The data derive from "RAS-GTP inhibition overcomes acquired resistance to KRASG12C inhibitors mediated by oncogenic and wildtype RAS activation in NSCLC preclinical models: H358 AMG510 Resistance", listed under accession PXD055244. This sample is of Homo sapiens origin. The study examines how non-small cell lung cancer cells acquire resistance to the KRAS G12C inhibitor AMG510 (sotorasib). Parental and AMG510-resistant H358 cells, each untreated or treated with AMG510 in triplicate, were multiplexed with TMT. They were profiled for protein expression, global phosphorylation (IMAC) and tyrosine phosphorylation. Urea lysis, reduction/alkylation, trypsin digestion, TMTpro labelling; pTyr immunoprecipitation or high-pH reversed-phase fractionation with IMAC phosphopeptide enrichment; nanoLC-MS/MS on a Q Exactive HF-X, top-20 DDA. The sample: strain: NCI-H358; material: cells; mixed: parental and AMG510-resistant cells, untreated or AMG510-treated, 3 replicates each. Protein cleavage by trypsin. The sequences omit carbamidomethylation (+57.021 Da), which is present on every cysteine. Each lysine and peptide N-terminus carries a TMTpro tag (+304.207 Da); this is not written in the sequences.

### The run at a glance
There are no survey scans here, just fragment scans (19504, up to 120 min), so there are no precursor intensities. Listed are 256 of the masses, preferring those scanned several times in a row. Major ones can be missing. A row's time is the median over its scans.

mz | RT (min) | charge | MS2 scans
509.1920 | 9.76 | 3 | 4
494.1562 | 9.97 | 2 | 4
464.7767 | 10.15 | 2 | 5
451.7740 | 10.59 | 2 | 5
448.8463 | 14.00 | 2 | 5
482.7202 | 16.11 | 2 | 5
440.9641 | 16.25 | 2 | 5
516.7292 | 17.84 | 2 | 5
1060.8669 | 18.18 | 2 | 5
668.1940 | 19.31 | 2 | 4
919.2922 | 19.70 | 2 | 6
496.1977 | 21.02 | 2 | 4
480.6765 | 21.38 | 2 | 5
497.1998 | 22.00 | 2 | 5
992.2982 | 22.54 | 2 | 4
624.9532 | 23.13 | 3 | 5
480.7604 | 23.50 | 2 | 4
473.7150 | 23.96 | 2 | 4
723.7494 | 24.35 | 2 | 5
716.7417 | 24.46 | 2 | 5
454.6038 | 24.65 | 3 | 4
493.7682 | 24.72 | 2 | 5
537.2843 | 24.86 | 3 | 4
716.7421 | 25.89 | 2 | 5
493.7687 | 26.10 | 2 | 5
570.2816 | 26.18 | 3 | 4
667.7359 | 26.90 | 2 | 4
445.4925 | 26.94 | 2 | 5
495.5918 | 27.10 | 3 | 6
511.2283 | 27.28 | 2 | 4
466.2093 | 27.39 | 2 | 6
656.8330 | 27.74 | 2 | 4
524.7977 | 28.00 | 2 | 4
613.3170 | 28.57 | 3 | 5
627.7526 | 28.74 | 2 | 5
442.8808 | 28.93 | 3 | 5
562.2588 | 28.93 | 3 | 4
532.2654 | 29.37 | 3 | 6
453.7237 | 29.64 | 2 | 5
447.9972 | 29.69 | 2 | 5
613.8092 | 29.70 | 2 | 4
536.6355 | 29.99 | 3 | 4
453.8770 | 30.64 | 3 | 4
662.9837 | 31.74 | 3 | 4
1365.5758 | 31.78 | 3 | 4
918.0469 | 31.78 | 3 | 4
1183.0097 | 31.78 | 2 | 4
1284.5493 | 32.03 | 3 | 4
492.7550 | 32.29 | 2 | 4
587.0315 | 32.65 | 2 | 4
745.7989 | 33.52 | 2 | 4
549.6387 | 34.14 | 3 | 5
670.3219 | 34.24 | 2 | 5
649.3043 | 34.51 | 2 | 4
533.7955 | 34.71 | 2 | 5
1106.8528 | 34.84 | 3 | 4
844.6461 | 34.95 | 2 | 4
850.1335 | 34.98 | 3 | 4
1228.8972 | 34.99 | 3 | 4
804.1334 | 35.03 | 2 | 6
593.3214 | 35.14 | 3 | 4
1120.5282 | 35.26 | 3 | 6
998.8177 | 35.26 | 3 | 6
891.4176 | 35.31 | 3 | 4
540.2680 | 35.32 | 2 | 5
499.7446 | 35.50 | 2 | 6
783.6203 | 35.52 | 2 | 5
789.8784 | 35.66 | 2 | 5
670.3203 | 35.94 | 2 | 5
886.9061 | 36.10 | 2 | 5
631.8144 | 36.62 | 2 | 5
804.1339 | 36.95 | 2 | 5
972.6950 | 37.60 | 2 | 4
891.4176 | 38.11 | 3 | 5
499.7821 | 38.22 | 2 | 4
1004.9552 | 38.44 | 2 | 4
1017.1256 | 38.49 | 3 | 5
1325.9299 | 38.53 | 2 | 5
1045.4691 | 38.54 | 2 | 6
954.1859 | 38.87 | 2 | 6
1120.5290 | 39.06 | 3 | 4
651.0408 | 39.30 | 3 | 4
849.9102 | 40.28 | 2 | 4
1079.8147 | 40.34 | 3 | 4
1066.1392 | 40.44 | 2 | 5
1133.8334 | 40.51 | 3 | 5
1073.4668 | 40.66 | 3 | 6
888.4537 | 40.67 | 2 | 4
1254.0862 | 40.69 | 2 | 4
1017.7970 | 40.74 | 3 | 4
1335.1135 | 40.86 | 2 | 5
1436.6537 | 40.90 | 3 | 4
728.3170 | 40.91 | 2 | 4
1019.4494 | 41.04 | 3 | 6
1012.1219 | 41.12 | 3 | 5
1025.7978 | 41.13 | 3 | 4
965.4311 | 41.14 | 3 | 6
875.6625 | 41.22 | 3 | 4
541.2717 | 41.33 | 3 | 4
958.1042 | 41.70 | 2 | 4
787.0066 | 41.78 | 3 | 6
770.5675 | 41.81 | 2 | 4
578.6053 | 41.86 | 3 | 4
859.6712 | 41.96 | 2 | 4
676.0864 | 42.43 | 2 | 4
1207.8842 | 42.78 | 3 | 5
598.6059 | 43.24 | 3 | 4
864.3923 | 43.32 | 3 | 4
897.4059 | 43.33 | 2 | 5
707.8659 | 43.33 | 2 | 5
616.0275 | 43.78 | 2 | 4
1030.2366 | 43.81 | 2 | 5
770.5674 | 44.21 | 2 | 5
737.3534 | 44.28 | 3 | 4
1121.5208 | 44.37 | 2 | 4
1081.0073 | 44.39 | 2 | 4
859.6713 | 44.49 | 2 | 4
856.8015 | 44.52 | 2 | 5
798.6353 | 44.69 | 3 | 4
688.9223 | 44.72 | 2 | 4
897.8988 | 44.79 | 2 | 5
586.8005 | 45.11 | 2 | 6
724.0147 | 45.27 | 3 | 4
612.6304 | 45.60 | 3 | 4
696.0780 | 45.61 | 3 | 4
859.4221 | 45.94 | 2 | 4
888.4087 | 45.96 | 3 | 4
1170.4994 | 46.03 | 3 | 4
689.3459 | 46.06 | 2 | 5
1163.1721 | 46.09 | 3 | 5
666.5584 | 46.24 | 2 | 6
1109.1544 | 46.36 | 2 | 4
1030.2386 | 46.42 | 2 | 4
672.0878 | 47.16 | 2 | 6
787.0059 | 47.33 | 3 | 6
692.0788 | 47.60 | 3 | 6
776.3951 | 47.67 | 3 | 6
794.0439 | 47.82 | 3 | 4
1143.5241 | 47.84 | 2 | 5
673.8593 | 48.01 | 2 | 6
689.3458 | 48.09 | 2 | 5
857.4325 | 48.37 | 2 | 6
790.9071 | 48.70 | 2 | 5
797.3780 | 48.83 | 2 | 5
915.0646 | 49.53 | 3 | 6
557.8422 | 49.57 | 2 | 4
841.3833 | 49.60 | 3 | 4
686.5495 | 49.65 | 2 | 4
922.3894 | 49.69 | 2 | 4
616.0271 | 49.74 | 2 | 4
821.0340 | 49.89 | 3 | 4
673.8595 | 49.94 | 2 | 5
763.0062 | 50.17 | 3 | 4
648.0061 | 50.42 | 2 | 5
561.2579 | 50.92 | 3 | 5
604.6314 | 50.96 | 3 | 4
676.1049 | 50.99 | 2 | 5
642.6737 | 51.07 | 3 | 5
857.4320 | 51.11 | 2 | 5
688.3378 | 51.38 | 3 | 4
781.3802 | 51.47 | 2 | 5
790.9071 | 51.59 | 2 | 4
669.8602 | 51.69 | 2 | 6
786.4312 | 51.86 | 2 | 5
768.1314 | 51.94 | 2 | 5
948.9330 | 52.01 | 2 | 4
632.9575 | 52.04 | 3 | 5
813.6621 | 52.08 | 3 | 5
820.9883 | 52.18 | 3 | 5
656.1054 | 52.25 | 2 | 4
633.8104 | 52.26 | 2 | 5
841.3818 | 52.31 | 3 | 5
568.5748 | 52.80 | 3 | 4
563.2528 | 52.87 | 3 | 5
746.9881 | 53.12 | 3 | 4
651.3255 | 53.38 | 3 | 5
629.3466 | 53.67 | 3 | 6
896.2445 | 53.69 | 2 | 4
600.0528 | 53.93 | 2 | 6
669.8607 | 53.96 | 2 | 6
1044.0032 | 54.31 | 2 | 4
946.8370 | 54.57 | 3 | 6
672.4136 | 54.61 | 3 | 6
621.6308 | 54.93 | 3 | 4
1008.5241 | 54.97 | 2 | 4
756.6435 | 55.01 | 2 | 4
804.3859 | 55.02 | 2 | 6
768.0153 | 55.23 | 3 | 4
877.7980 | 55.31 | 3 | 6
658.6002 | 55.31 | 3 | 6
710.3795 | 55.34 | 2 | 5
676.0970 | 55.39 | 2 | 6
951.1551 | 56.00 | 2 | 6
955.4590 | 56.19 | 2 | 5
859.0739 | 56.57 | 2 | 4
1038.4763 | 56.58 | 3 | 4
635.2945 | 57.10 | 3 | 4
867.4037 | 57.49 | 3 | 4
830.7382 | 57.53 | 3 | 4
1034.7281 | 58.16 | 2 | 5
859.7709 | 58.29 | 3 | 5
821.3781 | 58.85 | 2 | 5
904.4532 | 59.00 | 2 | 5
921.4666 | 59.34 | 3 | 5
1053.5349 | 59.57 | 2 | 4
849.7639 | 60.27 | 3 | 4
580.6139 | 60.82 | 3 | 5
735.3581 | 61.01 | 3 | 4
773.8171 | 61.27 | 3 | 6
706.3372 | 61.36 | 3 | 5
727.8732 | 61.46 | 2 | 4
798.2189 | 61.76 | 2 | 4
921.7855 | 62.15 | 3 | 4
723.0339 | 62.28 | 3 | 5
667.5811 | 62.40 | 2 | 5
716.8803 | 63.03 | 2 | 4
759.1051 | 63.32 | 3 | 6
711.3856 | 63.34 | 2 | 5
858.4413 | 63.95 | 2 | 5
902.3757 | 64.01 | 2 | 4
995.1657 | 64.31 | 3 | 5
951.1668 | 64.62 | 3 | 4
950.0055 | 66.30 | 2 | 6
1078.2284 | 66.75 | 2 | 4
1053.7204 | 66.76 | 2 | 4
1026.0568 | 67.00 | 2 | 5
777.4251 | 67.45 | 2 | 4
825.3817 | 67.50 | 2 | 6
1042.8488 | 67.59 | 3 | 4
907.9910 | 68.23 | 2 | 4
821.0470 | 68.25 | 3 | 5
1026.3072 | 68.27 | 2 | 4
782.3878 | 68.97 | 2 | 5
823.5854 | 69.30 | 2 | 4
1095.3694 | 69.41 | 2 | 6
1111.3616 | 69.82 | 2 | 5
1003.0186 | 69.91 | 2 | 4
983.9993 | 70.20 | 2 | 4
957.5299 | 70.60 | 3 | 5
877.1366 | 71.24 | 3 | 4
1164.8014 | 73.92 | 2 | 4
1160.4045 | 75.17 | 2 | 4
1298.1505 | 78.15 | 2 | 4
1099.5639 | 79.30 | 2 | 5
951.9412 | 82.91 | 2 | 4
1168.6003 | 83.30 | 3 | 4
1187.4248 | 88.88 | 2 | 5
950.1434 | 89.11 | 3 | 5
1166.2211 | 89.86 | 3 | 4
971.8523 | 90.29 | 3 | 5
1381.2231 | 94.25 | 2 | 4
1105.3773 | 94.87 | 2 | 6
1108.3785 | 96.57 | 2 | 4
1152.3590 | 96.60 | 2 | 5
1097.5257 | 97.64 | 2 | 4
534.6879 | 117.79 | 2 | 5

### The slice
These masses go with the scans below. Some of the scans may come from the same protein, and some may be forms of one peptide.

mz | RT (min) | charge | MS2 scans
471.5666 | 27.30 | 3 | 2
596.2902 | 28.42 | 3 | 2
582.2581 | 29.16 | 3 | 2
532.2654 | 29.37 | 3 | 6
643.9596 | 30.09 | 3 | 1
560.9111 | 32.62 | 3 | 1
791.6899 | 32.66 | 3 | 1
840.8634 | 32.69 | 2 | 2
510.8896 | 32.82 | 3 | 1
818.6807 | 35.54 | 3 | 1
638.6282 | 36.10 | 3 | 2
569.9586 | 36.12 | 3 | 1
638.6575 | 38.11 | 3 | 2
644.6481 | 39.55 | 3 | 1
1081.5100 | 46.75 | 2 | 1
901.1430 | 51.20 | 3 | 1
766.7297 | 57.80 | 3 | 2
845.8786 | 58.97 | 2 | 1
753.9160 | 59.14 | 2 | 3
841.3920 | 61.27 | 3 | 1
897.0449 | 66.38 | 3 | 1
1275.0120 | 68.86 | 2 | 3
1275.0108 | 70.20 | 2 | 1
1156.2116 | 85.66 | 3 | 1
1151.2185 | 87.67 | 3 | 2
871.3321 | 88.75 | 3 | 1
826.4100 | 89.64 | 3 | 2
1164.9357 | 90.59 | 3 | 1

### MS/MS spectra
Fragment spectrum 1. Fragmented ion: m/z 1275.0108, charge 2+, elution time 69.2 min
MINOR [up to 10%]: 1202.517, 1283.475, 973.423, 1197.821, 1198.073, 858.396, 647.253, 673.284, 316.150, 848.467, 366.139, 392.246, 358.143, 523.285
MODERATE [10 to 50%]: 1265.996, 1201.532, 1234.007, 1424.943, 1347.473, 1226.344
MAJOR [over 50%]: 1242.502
Peak assignments:
647.25: y5
1347.47: y11
392.25: b1
523.29: b2
858.40: b5
973.42: b6
1201.53: b8
1283.48: y11-CH4SO
1242.50: parent-CH4SO++
1266.00: parent-NH3++
Proposed peptides:
- SMGYDDLDYGM(ox)MSDY(ph)GTAR selected as M+1	45%
- SMGYDDLDYGMM(ox)SDY(ph)GTAR selected as M+1	40%
The peaks do not settle the modification site.
Protein: Catenin delta-1 (CTNND1, O60716)

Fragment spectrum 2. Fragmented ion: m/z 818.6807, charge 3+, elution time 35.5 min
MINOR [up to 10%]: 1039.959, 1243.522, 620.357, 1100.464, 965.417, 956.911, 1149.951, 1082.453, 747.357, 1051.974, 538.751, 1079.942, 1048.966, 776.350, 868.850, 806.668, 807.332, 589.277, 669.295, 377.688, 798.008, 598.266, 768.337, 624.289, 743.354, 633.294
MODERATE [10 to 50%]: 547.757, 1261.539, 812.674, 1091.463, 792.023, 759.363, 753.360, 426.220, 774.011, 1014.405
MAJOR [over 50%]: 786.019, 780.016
Peak assignments:
426.22: y3
598.27: y5
377.69: y6++
547.76: y9++
620.36: b3
1091.46: b6
1014.41: b14++
538.75: y9-H2O++
589.28: y10-H3PO4++
1261.54: b8-H3PO4
965.42: b14-H3PO4++
812.67: parent-NH3+++
669.30: int(PNERGD)
Proposed peptides:
- SLDNNY(ph)ST(ph)PNERGDHNR selected as M+1	85%
Protein: Catenin delta-1 (CTNND1, O60716)

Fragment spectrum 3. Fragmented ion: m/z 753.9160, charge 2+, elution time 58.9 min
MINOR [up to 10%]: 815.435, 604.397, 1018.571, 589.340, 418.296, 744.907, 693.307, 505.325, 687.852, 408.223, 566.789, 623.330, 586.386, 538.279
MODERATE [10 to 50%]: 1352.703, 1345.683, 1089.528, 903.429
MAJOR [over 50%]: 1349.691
Peak assignments:
903.43: y7
1089.53: y9
418.30: b1
505.33: b2
604.40: b3
1018.57: b7
586.39: b3-H2O
744.91: parent-H2O++
Proposed peptides:
- LSVPTSEWQR	90%

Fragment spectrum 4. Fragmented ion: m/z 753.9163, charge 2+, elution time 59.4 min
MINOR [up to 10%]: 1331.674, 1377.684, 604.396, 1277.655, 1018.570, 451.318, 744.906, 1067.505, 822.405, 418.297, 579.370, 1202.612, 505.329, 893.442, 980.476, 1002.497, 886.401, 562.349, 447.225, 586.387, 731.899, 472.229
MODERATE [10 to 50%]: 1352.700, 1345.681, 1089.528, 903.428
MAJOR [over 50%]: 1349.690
The same precursor as scan 3. Recurring here: scan 3's b1, b2, b3, b7, y7 and y9.
Peak assignments:
903.43: y7
1002.50: y8
1089.53: y9
418.30: b1
505.33: b2
604.40: b3
1018.57: b7
472.23: y3-NH3
886.40: y7-NH3
586.39: b3-H2O
744.91: parent-H2O++
Proposed peptides:
- LSVPTSEWQR	90%

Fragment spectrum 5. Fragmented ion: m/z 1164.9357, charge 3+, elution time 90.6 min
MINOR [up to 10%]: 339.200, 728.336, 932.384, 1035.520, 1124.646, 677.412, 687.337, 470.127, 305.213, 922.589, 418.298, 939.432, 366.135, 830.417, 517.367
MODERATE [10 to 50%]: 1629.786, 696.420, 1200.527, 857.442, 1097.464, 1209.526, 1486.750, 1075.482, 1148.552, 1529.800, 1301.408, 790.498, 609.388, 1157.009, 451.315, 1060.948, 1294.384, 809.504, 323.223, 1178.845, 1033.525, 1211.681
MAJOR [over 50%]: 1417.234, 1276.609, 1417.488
Peak assignments:
451.32: y1
609.39: y3
696.42: y4
809.50: y5
922.59: y6
1124.65: y8
1211.68: y9
1529.80: y13
677.41: b4
790.50: b5
1033.53: b6
1148.55: b7
1276.61: b8
1486.75: b10
339.20: int(QPL)
305.21: whole tag
Proposed peptides:
- SATLLY(ph)DQPLQVFTGSSSSSDLISGTK selected as M+2	99%
Protein: Erbin (ERBIN, Q96RT1)

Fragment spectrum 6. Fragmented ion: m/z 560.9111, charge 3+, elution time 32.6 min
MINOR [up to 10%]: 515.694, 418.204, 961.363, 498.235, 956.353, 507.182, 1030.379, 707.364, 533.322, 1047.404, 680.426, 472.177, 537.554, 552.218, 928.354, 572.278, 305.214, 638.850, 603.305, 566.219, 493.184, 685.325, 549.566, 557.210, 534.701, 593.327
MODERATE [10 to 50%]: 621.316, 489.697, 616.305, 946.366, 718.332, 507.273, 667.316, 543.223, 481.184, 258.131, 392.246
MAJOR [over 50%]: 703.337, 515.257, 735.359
Peak assignments:
418.20: y3
515.26: y4
258.13: y4++
616.31: y5
703.34: y6
946.37: y7
392.25: b1
507.27: b2
621.32: b3
735.36: b4
498.24: y4-NH3
685.33: y6-H2O
928.35: y7-H2O
603.31: b3-H2O
718.33: b4-NH3
961.36: b5-NH3
1047.40: b6-H2O
593.33: a3
707.36: a4
305.21: whole tag
Proposed peptides:
- SDNNY(ph)STPNER	99%
Protein: a variant or close relative of Catenin delta-1 (CTNND1, O60716)

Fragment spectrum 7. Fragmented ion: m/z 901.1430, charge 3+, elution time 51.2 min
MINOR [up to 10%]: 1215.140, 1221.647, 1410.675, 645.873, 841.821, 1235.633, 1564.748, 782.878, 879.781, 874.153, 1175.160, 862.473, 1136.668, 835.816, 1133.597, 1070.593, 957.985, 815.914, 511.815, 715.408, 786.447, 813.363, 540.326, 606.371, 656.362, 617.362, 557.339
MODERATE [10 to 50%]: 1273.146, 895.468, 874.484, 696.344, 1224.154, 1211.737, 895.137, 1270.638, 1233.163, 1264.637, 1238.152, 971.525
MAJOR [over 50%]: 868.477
Peak assignments:
557.34: y5
715.41: y7
786.45: y8
971.53: y10
1070.59: y11
1410.68: y13
1564.75: y15
782.88: y15++
511.82: b4++
540.33: b5++
1136.67: b6
617.36: b7++
645.87: b8++
815.91: b10++
957.99: b13++
895.14: parent-NH3+++
895.47: parent-NH3+++ isotope
Proposed peptides:
- KNGNGGPGPY(ph)VGQAGTATLPR selected as M+1	99%
Protein: Catenin delta-1 (CTNND1, O60716)

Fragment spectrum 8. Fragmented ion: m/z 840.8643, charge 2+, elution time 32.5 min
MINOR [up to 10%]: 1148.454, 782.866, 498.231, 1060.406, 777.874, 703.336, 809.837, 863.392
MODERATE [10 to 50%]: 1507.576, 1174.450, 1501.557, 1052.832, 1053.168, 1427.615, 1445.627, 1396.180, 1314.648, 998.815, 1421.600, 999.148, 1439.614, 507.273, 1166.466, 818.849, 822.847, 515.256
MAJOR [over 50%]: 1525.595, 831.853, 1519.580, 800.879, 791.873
Same neutral mass as scan 6, in a different charge state and at about the same time. Shared peaks include that scan's b2, y4 and y6.
Peak assignments:
515.26: y4
703.34: y6
1060.41: y8
1174.45: y9
507.27: b2
1166.47: b7
498.23: y4-NH3
1148.45: b7-H2O
791.87: parent-H3PO4++
831.85: parent-H2O++
Proposed peptides:
- SDNNY(ph)STPNER	90%
Protein: a variant or close relative of Catenin delta-1 (CTNND1, O60716)

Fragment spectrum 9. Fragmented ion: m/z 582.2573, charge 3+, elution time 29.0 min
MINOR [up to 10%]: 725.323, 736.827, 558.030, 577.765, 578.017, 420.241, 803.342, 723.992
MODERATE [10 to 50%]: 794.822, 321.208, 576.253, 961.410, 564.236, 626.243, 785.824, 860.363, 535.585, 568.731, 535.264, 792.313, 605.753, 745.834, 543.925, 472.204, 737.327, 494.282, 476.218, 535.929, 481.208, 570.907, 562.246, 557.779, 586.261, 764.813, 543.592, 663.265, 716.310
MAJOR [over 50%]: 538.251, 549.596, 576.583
Peak assignments:
494.28: y3
605.75: y8++
663.27: y9++
420.24: b1
535.26: b2
568.73: b6++
626.24: b7++
785.82: b9++
549.60: parent-H3PO4+++
576.25: parent-H2O+++
576.58: parent-NH3+++
Proposed peptides:
- DDY(ph)SRDDYRR	90%
Protein: Eukaryotic translation initiation factor 4B (EIF4B, P23588)

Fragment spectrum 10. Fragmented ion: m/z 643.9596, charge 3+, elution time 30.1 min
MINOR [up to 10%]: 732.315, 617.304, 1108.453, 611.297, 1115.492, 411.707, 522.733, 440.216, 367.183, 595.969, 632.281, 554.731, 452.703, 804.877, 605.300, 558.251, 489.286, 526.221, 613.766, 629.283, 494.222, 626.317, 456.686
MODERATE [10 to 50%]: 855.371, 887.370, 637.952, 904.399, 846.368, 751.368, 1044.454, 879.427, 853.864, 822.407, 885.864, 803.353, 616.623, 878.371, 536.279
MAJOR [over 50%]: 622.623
Peak assignments:
489.29: y4
732.32: y5
803.35: y6
904.40: y7
452.70: y7++
526.22: y8++
1108.45: y9
554.73: y9++
536.28: b2
751.37: b4
822.41: b5
879.43: b6
878.37: b13++
887.37: y7-NH3
494.22: y8-CH4SO++
1044.45: y9-CH4SO
522.73: y9-CH4SO++
1115.49: y10-CH4SO
605.30: b3-H2O
611.30: parent-H3PO4+++
622.62: parent-CH4SO+++
637.95: parent-H2O+++
Proposed peptides:
- CASQAGM(ox)TAY(ph)GTRR	99%
Protein: Calponin-3 (CNN3, Q15417)

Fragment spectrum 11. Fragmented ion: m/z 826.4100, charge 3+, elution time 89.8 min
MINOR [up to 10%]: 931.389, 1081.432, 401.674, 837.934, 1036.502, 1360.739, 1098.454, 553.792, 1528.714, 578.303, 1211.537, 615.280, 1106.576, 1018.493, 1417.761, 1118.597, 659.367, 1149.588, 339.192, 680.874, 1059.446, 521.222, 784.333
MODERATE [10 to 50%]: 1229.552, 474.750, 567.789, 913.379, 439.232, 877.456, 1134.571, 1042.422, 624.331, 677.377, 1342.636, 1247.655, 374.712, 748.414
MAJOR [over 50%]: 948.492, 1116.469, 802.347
Peak assignments: no ion series assigned
Proposed peptides: not identified

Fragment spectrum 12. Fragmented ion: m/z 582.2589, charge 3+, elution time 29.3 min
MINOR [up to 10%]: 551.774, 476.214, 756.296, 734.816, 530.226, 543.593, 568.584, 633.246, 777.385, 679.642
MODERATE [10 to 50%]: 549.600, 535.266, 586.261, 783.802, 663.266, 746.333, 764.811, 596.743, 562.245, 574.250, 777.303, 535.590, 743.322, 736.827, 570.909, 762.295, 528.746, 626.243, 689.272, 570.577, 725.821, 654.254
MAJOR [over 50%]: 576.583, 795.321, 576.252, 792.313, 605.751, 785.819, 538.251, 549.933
The same precursor as scan 9 and at about the same time. A modification may sit on another residue here, which would move the fragments between the two sites. The peaks in common include scan 9's b2, b9++, y8++ and y9++.
Peak assignments:
574.25: y3
689.27: y4
605.75: y8++
663.27: y9++
535.27: b2
528.75: b6++
586.26: b7++
785.82: b9++
596.74: y8-H2O++
654.25: y9-H2O++
777.30: b9-NH3++
549.60: parent-H3PO4+++
576.25: parent-H2O+++
576.58: parent-NH3+++
549.93: parent-H3PO4+++ isotope
Proposed peptides:
- DDYSRDDY(ph)RR	95%
Protein: Eukaryotic translation initiation factor 4B (EIF4B, P23588)

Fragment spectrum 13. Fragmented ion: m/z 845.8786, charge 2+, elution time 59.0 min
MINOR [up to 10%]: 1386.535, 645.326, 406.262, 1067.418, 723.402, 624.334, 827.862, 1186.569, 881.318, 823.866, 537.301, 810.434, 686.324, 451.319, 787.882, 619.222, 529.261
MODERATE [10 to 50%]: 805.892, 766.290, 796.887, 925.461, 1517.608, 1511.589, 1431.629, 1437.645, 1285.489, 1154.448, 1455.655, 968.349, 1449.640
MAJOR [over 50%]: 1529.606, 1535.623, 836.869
Peak assignments:
619.22: y4
766.29: y5
881.32: y6
968.35: y7
1067.42: y8
1154.45: y9
1285.49: y10
406.26: b1
537.30: b2
624.33: b3
723.40: b4
810.43: b5
925.46: b6
1186.57: b8
796.89: parent-H3PO4++
836.87: parent-H2O++
Proposed peptides:
- TMSVSDFNY(ph)SR	99%
Protein: Erbin (ERBIN, Q96RT1)

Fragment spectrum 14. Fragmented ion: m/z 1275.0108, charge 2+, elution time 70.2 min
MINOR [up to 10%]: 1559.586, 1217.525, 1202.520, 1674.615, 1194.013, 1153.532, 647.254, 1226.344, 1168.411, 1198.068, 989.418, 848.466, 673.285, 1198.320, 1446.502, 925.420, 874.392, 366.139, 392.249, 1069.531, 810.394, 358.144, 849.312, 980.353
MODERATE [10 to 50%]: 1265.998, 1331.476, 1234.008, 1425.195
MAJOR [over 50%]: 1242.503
Peak assignments:
647.25: y5
849.31: y7
980.35: y8
1168.41: y10
1331.48: y11
1446.50: y12
1559.59: y13
1674.62: y14
392.25: b1
874.39: b5
989.42: b6
1217.53: b8
810.39: b5-CH4SO
925.42: b6-CH4SO
1153.53: b8-CH4SO
1242.50: parent-CH4SO++
1266.00: parent-NH3++
Proposed peptides:
- SM(ox)GYDDLDYGMMSDY(ph)GTAR selected as M+1	99%
Protein: Catenin delta-1 (CTNND1, O60716)

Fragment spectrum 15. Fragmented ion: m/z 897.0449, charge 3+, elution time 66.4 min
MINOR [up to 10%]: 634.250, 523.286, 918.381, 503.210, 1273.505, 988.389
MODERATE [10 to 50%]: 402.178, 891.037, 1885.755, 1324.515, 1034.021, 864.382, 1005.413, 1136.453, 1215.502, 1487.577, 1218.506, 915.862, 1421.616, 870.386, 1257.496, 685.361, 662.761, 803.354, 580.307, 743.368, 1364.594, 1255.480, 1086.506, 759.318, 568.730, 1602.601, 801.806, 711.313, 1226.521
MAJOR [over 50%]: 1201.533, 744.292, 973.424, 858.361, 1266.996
Peak assignments:
803.35: y6
402.18: y6++
918.38: y7
1005.41: y8
503.21: y8++
1136.45: y9
568.73: y9++
634.25: y10++
1324.52: y11
662.76: y11++
1487.58: y12
744.29: y12++
1602.60: y13
801.81: y13++
915.86: y15++
523.29: b2
580.31: b3
743.37: b4
973.42: b6
1086.51: b7
1201.53: b8
1364.59: b9
1421.62: b10
1885.76: b14
1257.50: b19++
988.39: y8-NH3
891.04: parent-NH3+++
Proposed peptides:
- SMGYDDLDYGMMSDY(ph)GTARR selected as M+1	99%
Protein: Catenin delta-1 (CTNND1, O60716)

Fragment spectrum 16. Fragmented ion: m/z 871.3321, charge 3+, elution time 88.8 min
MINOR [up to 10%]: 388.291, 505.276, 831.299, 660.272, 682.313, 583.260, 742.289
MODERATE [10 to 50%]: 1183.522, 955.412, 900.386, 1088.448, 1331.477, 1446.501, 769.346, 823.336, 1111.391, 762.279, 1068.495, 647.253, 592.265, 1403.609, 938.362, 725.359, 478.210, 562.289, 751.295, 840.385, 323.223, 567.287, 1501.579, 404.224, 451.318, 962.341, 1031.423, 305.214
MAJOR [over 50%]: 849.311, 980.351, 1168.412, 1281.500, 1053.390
Peak assignments:
404.22: y4
647.25: y5
762.28: y6
849.31: y7
980.35: y8
1111.39: y9
1168.41: y10
1331.48: y11
1446.50: y12
660.27: b3
823.34: b4
938.36: b5
1053.39: b6
1281.50: b8
1501.58: b10
831.30: y7-H2O
962.34: y8-H2O
505.28: b2-H3PO4
725.36: b4-H3PO4
840.39: b5-H3PO4
955.41: b6-H3PO4
1068.50: b7-H3PO4
1183.52: b8-H3PO4
1403.61: b10-H3PO4
305.21: whole tag
Proposed peptides:
- S(ph)MGYDDLDYGMMSDY(ph)GTAR	99%
Protein: Catenin delta-1 (CTNND1, O60716)

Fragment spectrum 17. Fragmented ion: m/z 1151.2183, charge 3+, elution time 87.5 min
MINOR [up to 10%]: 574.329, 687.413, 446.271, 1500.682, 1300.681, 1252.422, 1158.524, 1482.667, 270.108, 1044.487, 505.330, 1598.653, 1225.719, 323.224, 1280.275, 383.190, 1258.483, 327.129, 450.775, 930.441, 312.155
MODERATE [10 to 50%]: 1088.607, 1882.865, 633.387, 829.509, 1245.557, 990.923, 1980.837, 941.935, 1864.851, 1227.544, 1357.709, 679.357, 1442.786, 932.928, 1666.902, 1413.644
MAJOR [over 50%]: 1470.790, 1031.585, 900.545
Peak assignments:
446.27: y4
574.33: y5
687.41: y6
930.44: y7
1044.49: y8
1158.52: y9
1245.56: y10
1598.65: y13
1980.84: y17
990.92: y17++
505.33: b2
633.39: b3
829.51: b5
900.55: b6
1031.59: b7
1088.61: b8
1300.68: b10
1357.71: b11
1470.79: b12
1666.90: b14
1227.54: y10-H2O
1413.64: y12-H3PO4
1500.68: y13-H3PO4
1882.87: y17-H3PO4
941.94: y17-H3PO4++
1442.79: a12
270.11: int(GPD)
312.16: int(PVD)
327.13: int(GPDG)
383.19: int(PDGL)
Proposed peptides:
- TVQPVAMGPDGLPVDASS(ph)VSNNY(ph)IQTLGR selected as M+1	50%
- TVQPVAMGPDGLPVDASSVS(ph)NNY(ph)IQTLGR selected as M+1	40%
- TVQPVAMGPDGLPVDAS(ph)SVSNNY(ph)IQTLGR selected as M+1	10%
The peaks do not settle the modification site.
Protein: Catenin delta-1 (CTNND1, O60716)

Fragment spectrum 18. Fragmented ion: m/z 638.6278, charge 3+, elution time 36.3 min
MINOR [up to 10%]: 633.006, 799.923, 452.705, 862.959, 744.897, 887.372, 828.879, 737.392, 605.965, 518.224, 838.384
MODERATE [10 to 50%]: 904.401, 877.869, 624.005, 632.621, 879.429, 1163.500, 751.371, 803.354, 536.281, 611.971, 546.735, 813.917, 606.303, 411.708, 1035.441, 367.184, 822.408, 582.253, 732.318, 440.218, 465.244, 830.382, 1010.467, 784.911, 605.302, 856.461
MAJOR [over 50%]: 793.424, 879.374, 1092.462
Relative to scan 10, the neutral mass is about 16.00 Da lighter. Recurring here: scan 10's b2, b4, b5, b6, y5, y6, y7 and y7++. Shifted by that mass, divided by the ion's charge: scan 10's y8++ to 518.22, y9 to 1092.46, y9++ to 546.74.
Peak assignments:
732.32: y5
803.35: y6
904.40: y7
452.71: y7++
1035.44: y8
518.22: y8++
1092.46: y9
546.74: y9++
1163.50: y10
582.25: y10++
465.24: b1
536.28: b2
751.37: b4
822.41: b5
879.43: b6
1010.47: b7
887.37: y7-NH3
605.30: b3-H2O
605.97: parent-H3PO4+++
632.62: parent-H2O+++
606.30: parent-H3PO4+++ isotope
Proposed peptides:
- CASQAGMTAY(ph)GTRR	99%
Protein: Calponin-3 (CNN3, Q15417)

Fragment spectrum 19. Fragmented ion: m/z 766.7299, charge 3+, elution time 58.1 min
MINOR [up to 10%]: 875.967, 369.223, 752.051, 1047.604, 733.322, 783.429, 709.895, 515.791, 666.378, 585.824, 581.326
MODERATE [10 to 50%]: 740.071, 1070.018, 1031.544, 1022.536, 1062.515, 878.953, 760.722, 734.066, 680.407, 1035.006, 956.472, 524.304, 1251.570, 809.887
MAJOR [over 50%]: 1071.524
Peak assignments:
369.22: y3
680.41: y6
1047.60: y10
524.30: y10++
581.33: y11++
666.38: y13++
709.90: y14++
783.43: y15++
875.97: y17++
733.32: b3
1251.57: b8
809.89: b12++
515.79: y10-NH3++
956.47: b15-H2O++
734.07: parent-H3PO4+++
760.72: parent-H2O+++
Proposed peptides:
- Y(ph)GQFSGLNPGGRPITPPR	99%
Protein: Serine/threonine-protein phosphatase PP1-alpha catalytic subunit (PPP1CA, P62136)

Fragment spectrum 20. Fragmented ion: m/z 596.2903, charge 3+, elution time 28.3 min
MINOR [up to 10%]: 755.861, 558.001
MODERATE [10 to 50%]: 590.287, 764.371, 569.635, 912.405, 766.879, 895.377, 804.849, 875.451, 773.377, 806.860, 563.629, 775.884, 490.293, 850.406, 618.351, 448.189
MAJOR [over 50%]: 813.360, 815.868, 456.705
Peak assignments:
912.41: y7
456.71: y7++
490.29: b2
618.35: b3
875.45: b5
895.38: y7-NH3
448.19: y7-NH3++
563.63: parent-H3PO4+++
590.29: parent-H2O+++
Proposed peptides:
- GQQQEPGRY(ph)PSR	90%
Protein: Bromodomain adjacent to zinc finger domain protein 1A (BAZ1A, Q9NRL2)

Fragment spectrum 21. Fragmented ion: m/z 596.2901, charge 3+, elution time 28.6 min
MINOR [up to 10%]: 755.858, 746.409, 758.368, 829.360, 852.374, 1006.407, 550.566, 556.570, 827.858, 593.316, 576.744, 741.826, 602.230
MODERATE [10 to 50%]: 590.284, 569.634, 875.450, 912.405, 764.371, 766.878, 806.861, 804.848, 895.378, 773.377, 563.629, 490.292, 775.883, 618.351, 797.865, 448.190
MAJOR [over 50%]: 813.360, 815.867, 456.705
The same precursor as scan 20 and at about the same time. Recurring here: scan 20's b2, b3, b5, y7 and y7++.
Peak assignments:
602.23: y4
912.41: y7
456.71: y7++
490.29: b2
618.35: b3
746.41: b4
875.45: b5
593.32: b8++
895.38: y7-NH3
448.19: y7-NH3++
576.74: y9-NH3++
797.87: b11-H2O++
563.63: parent-H3PO4+++
590.28: parent-H2O+++
Proposed peptides:
- GQQQEPGRY(ph)PSR	98%
Protein: Bromodomain adjacent to zinc finger domain protein 1A (BAZ1A, Q9NRL2)

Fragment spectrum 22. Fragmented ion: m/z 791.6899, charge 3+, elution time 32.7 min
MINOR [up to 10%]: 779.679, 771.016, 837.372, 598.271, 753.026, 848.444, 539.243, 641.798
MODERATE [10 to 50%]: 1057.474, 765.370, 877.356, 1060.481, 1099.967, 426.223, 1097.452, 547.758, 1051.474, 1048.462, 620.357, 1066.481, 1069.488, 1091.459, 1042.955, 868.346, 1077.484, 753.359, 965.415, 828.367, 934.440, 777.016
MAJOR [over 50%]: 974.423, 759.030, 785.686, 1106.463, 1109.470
Peak assignments:
426.22: y3
598.27: y5
547.76: y9++
641.80: y11++
877.36: y14++
620.36: b3
848.44: b5
974.42: b14++
1042.96: b15++
1099.97: b16++
1077.48: y9-NH3
539.24: y9-NH3++
868.35: y14-H2O++
965.42: b14-H2O++
759.03: parent-H3PO4+++
785.69: parent-H2O+++
Proposed peptides:
- SLDNNY(ph)STPNERGDHNR	95%
Protein: Catenin delta-1 (CTNND1, O60716)

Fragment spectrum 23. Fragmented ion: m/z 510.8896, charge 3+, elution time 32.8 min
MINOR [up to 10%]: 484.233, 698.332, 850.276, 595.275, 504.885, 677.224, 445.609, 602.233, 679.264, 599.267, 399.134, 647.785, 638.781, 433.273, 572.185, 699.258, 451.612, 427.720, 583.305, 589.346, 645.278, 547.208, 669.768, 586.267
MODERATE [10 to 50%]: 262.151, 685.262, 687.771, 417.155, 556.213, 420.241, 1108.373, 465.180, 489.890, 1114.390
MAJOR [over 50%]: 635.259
Peak assignments:
262.15: y2
677.22: y5
556.21: y8++
420.24: b1
583.31: b2
698.33: b3
427.72: b4++
635.26: b7++
547.21: y8-H2O++
669.77: b8-H2O++
504.89: parent-H2O+++
572.19: int(DRGY(ph))
Proposed peptides:
- DYDRGY(ph)DSR	95%
Protein: Eukaryotic translation initiation factor 4B (EIF4B, P23588)

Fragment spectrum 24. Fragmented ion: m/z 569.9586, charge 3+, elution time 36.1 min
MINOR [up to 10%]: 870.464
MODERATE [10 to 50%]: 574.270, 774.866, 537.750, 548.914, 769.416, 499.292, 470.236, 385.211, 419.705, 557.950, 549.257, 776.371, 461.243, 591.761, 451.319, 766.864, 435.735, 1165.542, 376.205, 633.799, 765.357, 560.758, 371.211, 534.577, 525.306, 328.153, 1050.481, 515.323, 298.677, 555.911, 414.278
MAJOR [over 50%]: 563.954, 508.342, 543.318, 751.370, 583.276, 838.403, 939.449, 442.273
Peak assignments:
451.32: y1
508.34: y2
751.37: y3
838.40: y4
419.71: y4++
939.45: y5
1165.54: y7
583.28: y7++
633.80: y8++
442.27: b1
543.32: b2
769.42: b4
385.21: b4++
870.46: b5
435.74: b5++
1050.48: y6-H2O
574.27: y7-H2O++
525.31: b2-H2O
376.21: b4-H2O++
591.76: b7-H2O++
414.28: a1
515.32: a2
563.95: parent-H2O+++
328.15: int(TPE)
Proposed peptides:
- HTPETSY(ph)GK	99%
Protein: F-BAR and double SH3 domains protein 2 (FCHSD2, O94868)

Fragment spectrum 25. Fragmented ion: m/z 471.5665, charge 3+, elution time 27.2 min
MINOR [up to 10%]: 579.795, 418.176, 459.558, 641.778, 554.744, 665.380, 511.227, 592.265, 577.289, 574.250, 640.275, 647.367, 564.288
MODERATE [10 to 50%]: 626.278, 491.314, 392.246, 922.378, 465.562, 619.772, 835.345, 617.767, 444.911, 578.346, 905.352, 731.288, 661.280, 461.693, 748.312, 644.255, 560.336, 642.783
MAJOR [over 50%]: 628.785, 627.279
Peak assignments:
574.25: y3
661.28: y4
748.31: y5
835.35: y6
418.18: y6++
922.38: y7
461.69: y7++
511.23: y8++
392.25: b1
491.31: b2
578.35: b3
665.38: b4
644.26: y4-NH3
731.29: y5-NH3
905.35: y7-NH3
560.34: b3-H2O
647.37: b4-H2O
465.56: parent-H2O+++
Proposed peptides:
- SVSSSSY(ph)RR	99%
Protein: Vimentin (VIM, P08670)

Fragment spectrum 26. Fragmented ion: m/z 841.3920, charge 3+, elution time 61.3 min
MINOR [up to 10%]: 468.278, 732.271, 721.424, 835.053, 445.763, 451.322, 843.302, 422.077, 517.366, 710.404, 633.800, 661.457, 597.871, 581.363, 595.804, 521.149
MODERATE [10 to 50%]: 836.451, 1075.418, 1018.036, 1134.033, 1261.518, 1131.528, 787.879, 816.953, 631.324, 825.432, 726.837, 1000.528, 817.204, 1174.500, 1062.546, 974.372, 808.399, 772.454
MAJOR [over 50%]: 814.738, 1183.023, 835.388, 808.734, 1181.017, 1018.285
Peak assignments:
732.27: y5
974.37: y7
1075.42: y8
1261.52: y10
517.37: b2
721.42: b4
836.45: b5
1062.55: b7
843.30: y6-NH3
772.45: b5-CH4SO
808.73: parent-H3PO4+++
835.39: parent-H2O+++
Proposed peptides:
- LVGM(ox)DPEQASVTNQNEY(ph)AR	99%
Protein: Palmitoyltransferase ZDHHC20 (ZDHHC20, Q5W0Z9)

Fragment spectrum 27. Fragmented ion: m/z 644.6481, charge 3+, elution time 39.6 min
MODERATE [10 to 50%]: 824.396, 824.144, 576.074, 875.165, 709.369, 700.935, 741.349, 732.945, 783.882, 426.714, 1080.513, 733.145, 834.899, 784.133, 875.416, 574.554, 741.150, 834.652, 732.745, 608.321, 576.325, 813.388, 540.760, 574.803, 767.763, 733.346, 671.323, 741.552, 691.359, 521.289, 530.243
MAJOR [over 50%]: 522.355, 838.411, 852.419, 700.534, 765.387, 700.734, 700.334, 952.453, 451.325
Peak assignments:
451.33: y1
522.36: y2
765.39: y3
852.42: y4
426.71: y4++
521.29: b2
608.32: b3
709.37: b4
838.41: b5
952.45: b6
1080.51: b7
691.36: b4-H2O
Proposed peptides:
- SESTENQSY(ph)AK	99%
Protein: Erbin (ERBIN, Q96RT1)

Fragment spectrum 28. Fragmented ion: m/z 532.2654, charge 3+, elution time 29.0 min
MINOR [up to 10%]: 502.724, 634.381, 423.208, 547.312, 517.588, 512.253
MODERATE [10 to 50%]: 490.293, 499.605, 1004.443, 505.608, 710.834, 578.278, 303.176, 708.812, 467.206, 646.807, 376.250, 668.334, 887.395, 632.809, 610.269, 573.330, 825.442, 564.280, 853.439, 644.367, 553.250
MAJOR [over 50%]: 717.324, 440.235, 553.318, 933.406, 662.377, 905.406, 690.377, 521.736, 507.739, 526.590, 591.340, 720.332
Peak assignments:
303.18: y2
440.24: y3
553.32: y4
690.38: y5
933.41: y6
467.21: y6++
1004.44: y7
502.72: y7++
553.25: y8++
610.27: y9++
376.25: b1
490.29: b2
591.34: b3
662.38: b4
905.41: b5
521.74: b6++
578.28: b7++
646.81: b8++
710.83: b9++
423.21: y3-NH3
573.33: b3-H2O
644.37: b4-H2O
887.40: b5-H2O
634.38: a4
499.61: parent-H3PO4+++
526.59: parent-NH3+++
Proposed peptides:
- ANTAY(ph)HLHQR	99%
Protein: Erbin (ERBIN, Q96RT1)

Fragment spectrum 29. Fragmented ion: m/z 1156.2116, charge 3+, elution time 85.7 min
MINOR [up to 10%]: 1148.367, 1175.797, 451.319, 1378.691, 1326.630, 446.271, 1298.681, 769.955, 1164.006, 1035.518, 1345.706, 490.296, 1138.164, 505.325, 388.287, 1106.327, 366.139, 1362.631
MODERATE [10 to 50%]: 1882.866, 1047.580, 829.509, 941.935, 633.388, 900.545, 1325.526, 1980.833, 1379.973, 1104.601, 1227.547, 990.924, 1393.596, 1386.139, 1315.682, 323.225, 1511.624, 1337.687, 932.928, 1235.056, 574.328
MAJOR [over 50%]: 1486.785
Peak assignments:
446.27: y4
574.33: y5
1325.53: y10
1511.62: y12
1980.83: y17
990.92: y17++
505.33: b2
633.39: b3
829.51: b5
900.55: b6
1047.58: b7
1104.60: b8
1486.79: b12
1227.55: y10-H3PO4
1882.87: y17-H3PO4
941.94: y17-H3PO4++
1235.06: y23-H3PO4++
1298.68: b10-H2O
Proposed peptides:
- TVQPVAM(ox)GPDGLPVDASSVS(ph)NNY(ph)IQTLGR	85%
Protein: Catenin delta-1 (CTNND1, O60716)

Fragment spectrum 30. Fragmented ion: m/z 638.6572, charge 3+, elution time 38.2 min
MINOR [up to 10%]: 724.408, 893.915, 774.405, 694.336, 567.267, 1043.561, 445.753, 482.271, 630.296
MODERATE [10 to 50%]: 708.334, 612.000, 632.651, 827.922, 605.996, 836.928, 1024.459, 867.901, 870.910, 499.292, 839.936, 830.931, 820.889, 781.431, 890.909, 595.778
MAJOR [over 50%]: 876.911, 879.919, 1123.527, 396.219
Peak assignments:
499.29: y4
724.41: y6
781.43: y7
1024.46: y8
1123.53: y9
396.22: b4++
445.75: b5++
567.27: b6++
595.78: b7++
708.33: b9++
820.89: b11++
482.27: y4-NH3
774.41: b4-NH3
606.00: parent-H3PO4+++
632.65: parent-H2O+++
Proposed peptides:
- SRQDVY(ph)GPQPQVR	99%
Protein: Catenin delta-1 (CTNND1, O60716)

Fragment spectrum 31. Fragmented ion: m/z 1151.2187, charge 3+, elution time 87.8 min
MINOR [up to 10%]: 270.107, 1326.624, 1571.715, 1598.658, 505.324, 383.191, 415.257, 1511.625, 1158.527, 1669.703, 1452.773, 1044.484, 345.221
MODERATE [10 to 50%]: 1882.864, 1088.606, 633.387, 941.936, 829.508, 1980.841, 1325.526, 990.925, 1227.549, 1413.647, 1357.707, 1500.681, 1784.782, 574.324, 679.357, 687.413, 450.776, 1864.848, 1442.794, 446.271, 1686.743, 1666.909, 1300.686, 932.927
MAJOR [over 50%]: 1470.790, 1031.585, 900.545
Peak assignments:
345.22: y3
446.27: y4
574.32: y5
687.41: y6
1044.48: y8
1158.53: y9
1325.53: y10
1511.63: y12
1598.66: y13
1669.70: y14
1980.84: y17
990.93: y17++
505.32: b2
633.39: b3
829.51: b5
900.55: b6
1031.59: b7
1088.61: b8
1300.69: b10
1357.71: b11
1470.79: b12
1666.91: b14
1227.55: y10-H3PO4
1326.62: y11-H3PO4
1413.65: y12-H3PO4
1500.68: y13-H3PO4
1571.72: y14-H3PO4
1686.74: y15-H3PO4
1882.86: y17-H3PO4
941.94: y17-H3PO4++
1452.77: b12-H2O
1442.79: a12
270.11: int(GPD)
383.19: int(PDGL)
Proposed peptides:
- TVQPVAMGPDGLPVDASSVS(ph)NNY(ph)IQTLGR selected as M+1	99%
Protein: Catenin delta-1 (CTNND1, O60716)

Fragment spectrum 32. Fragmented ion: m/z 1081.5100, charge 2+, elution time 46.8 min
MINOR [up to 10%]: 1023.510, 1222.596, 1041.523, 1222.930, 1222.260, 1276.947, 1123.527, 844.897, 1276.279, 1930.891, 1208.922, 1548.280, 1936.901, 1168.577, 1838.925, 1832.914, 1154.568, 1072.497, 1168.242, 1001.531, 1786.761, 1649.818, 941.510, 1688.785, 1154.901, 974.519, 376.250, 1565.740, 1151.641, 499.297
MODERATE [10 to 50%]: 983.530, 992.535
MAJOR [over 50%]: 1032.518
Peak assignments:
499.30: y4
1123.53: y9
1786.76: y14
376.25: b1
1688.79: y14-H3PO4
844.90: y14-H3PO4++
941.51: b6-H3PO4
1565.74: b11-H3PO4
1032.52: parent-H3PO4++
1072.50: parent-H2O++
Proposed peptides:
- APS(ph)RQDVY(ph)GPQPQVR	60%
Protein: Catenin delta-1 (CTNND1, O60716), if the peptide is right

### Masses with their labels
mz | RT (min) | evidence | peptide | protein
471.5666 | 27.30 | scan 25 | SVSSSSY(ph)RR | VIM
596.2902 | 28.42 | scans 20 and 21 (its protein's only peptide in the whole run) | GQQQEPGRY(ph)PSR | BAZ1A (rests on one peptide)
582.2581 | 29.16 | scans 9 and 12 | DDYSRDDY(ph)RR | EIF4B
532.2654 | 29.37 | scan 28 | ANTAY(ph)HLHQR | ERBIN
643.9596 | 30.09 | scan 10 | CASQAGM(ox)TAY(ph)GTRR | CNN3
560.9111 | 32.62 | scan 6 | SDNNY(ph)STPNER | a variant or close relative of CTNND1
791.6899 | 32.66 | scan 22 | SLDNNY(ph)STPNERGDHNR | CTNND1
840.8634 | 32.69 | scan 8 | SDNNY(ph)STPNER | a variant or close relative of CTNND1
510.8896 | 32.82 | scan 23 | DYDRGY(ph)DSR | EIF4B
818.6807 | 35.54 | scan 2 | SLDNNY(ph)ST(ph)PNERGDHNR selected as M+1 | CTNND1
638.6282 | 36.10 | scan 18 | CASQAGMTAY(ph)GTRR | CNN3
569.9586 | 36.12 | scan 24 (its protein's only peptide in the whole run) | HTPETSY(ph)GK | FCHSD2 (rests on one peptide)
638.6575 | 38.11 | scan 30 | SRQDVY(ph)GPQPQVR | CTNND1
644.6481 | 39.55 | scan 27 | SESTENQSY(ph)AK | ERBIN
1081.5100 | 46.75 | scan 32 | APS(ph)RQDVY(ph)GPQPQVR (uncertain) | CTNND1, if the peptide is right
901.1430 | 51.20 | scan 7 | KNGNGGPGPY(ph)VGQAGTATLPR selected as M+1 | CTNND1
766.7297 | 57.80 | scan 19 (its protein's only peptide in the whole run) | Y(ph)GQFSGLNPGGRPITPPR | PPP1CA (rests on one peptide)
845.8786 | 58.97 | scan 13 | TMSVSDFNY(ph)SR | ERBIN
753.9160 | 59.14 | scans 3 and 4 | LSVPTSEWQR | -
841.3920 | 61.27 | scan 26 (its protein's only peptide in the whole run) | LVGM(ox)DPEQASVTNQNEY(ph)AR | ZDHHC20 (rests on one peptide)
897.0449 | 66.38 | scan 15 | SMGYDDLDYGMMSDY(ph)GTARR selected as M+1 | CTNND1
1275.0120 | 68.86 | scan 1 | SMGYDDLDYGM(ox)MSDY(ph)GTAR selected as M+1 (site uncertain) | CTNND1
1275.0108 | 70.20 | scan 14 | SM(ox)GYDDLDYGMMSDY(ph)GTAR selected as M+1 | CTNND1
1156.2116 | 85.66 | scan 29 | TVQPVAM(ox)GPDGLPVDASSVS(ph)NNY(ph)IQTLGR | CTNND1
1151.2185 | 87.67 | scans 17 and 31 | TVQPVAMGPDGLPVDASSVS(ph)NNY(ph)IQTLGR selected as M+1 | CTNND1
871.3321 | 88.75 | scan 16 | S(ph)MGYDDLDYGMMSDY(ph)GTAR | CTNND1
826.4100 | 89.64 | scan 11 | not assigned | -
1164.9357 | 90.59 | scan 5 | SATLLY(ph)DQPLQVFTGSSSSSDLISGTK selected as M+2 | ERBIN

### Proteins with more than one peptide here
- Scans 1, 2, 6, 7, 8, 14, 15, 16, 17, 22, 29, 30 and 31: 7 peptides of Catenin delta-1 (CTNND1, O60716) or of its close relatives. Scan 32 may belong here too.
- Scans 5, 13, 27 and 28: 4 peptides of Erbin (ERBIN, Q96RT1). These scans cover residues 915-941, 1013-1023, 1038-1047 and 1156-1166 of its 1412 residues.
- Scans 9, 12 and 23: 2 peptides of Eukaryotic translation initiation factor 4B (EIF4B, P23588). These scans cover residues 265-273 and 314-323 of its 611 residues.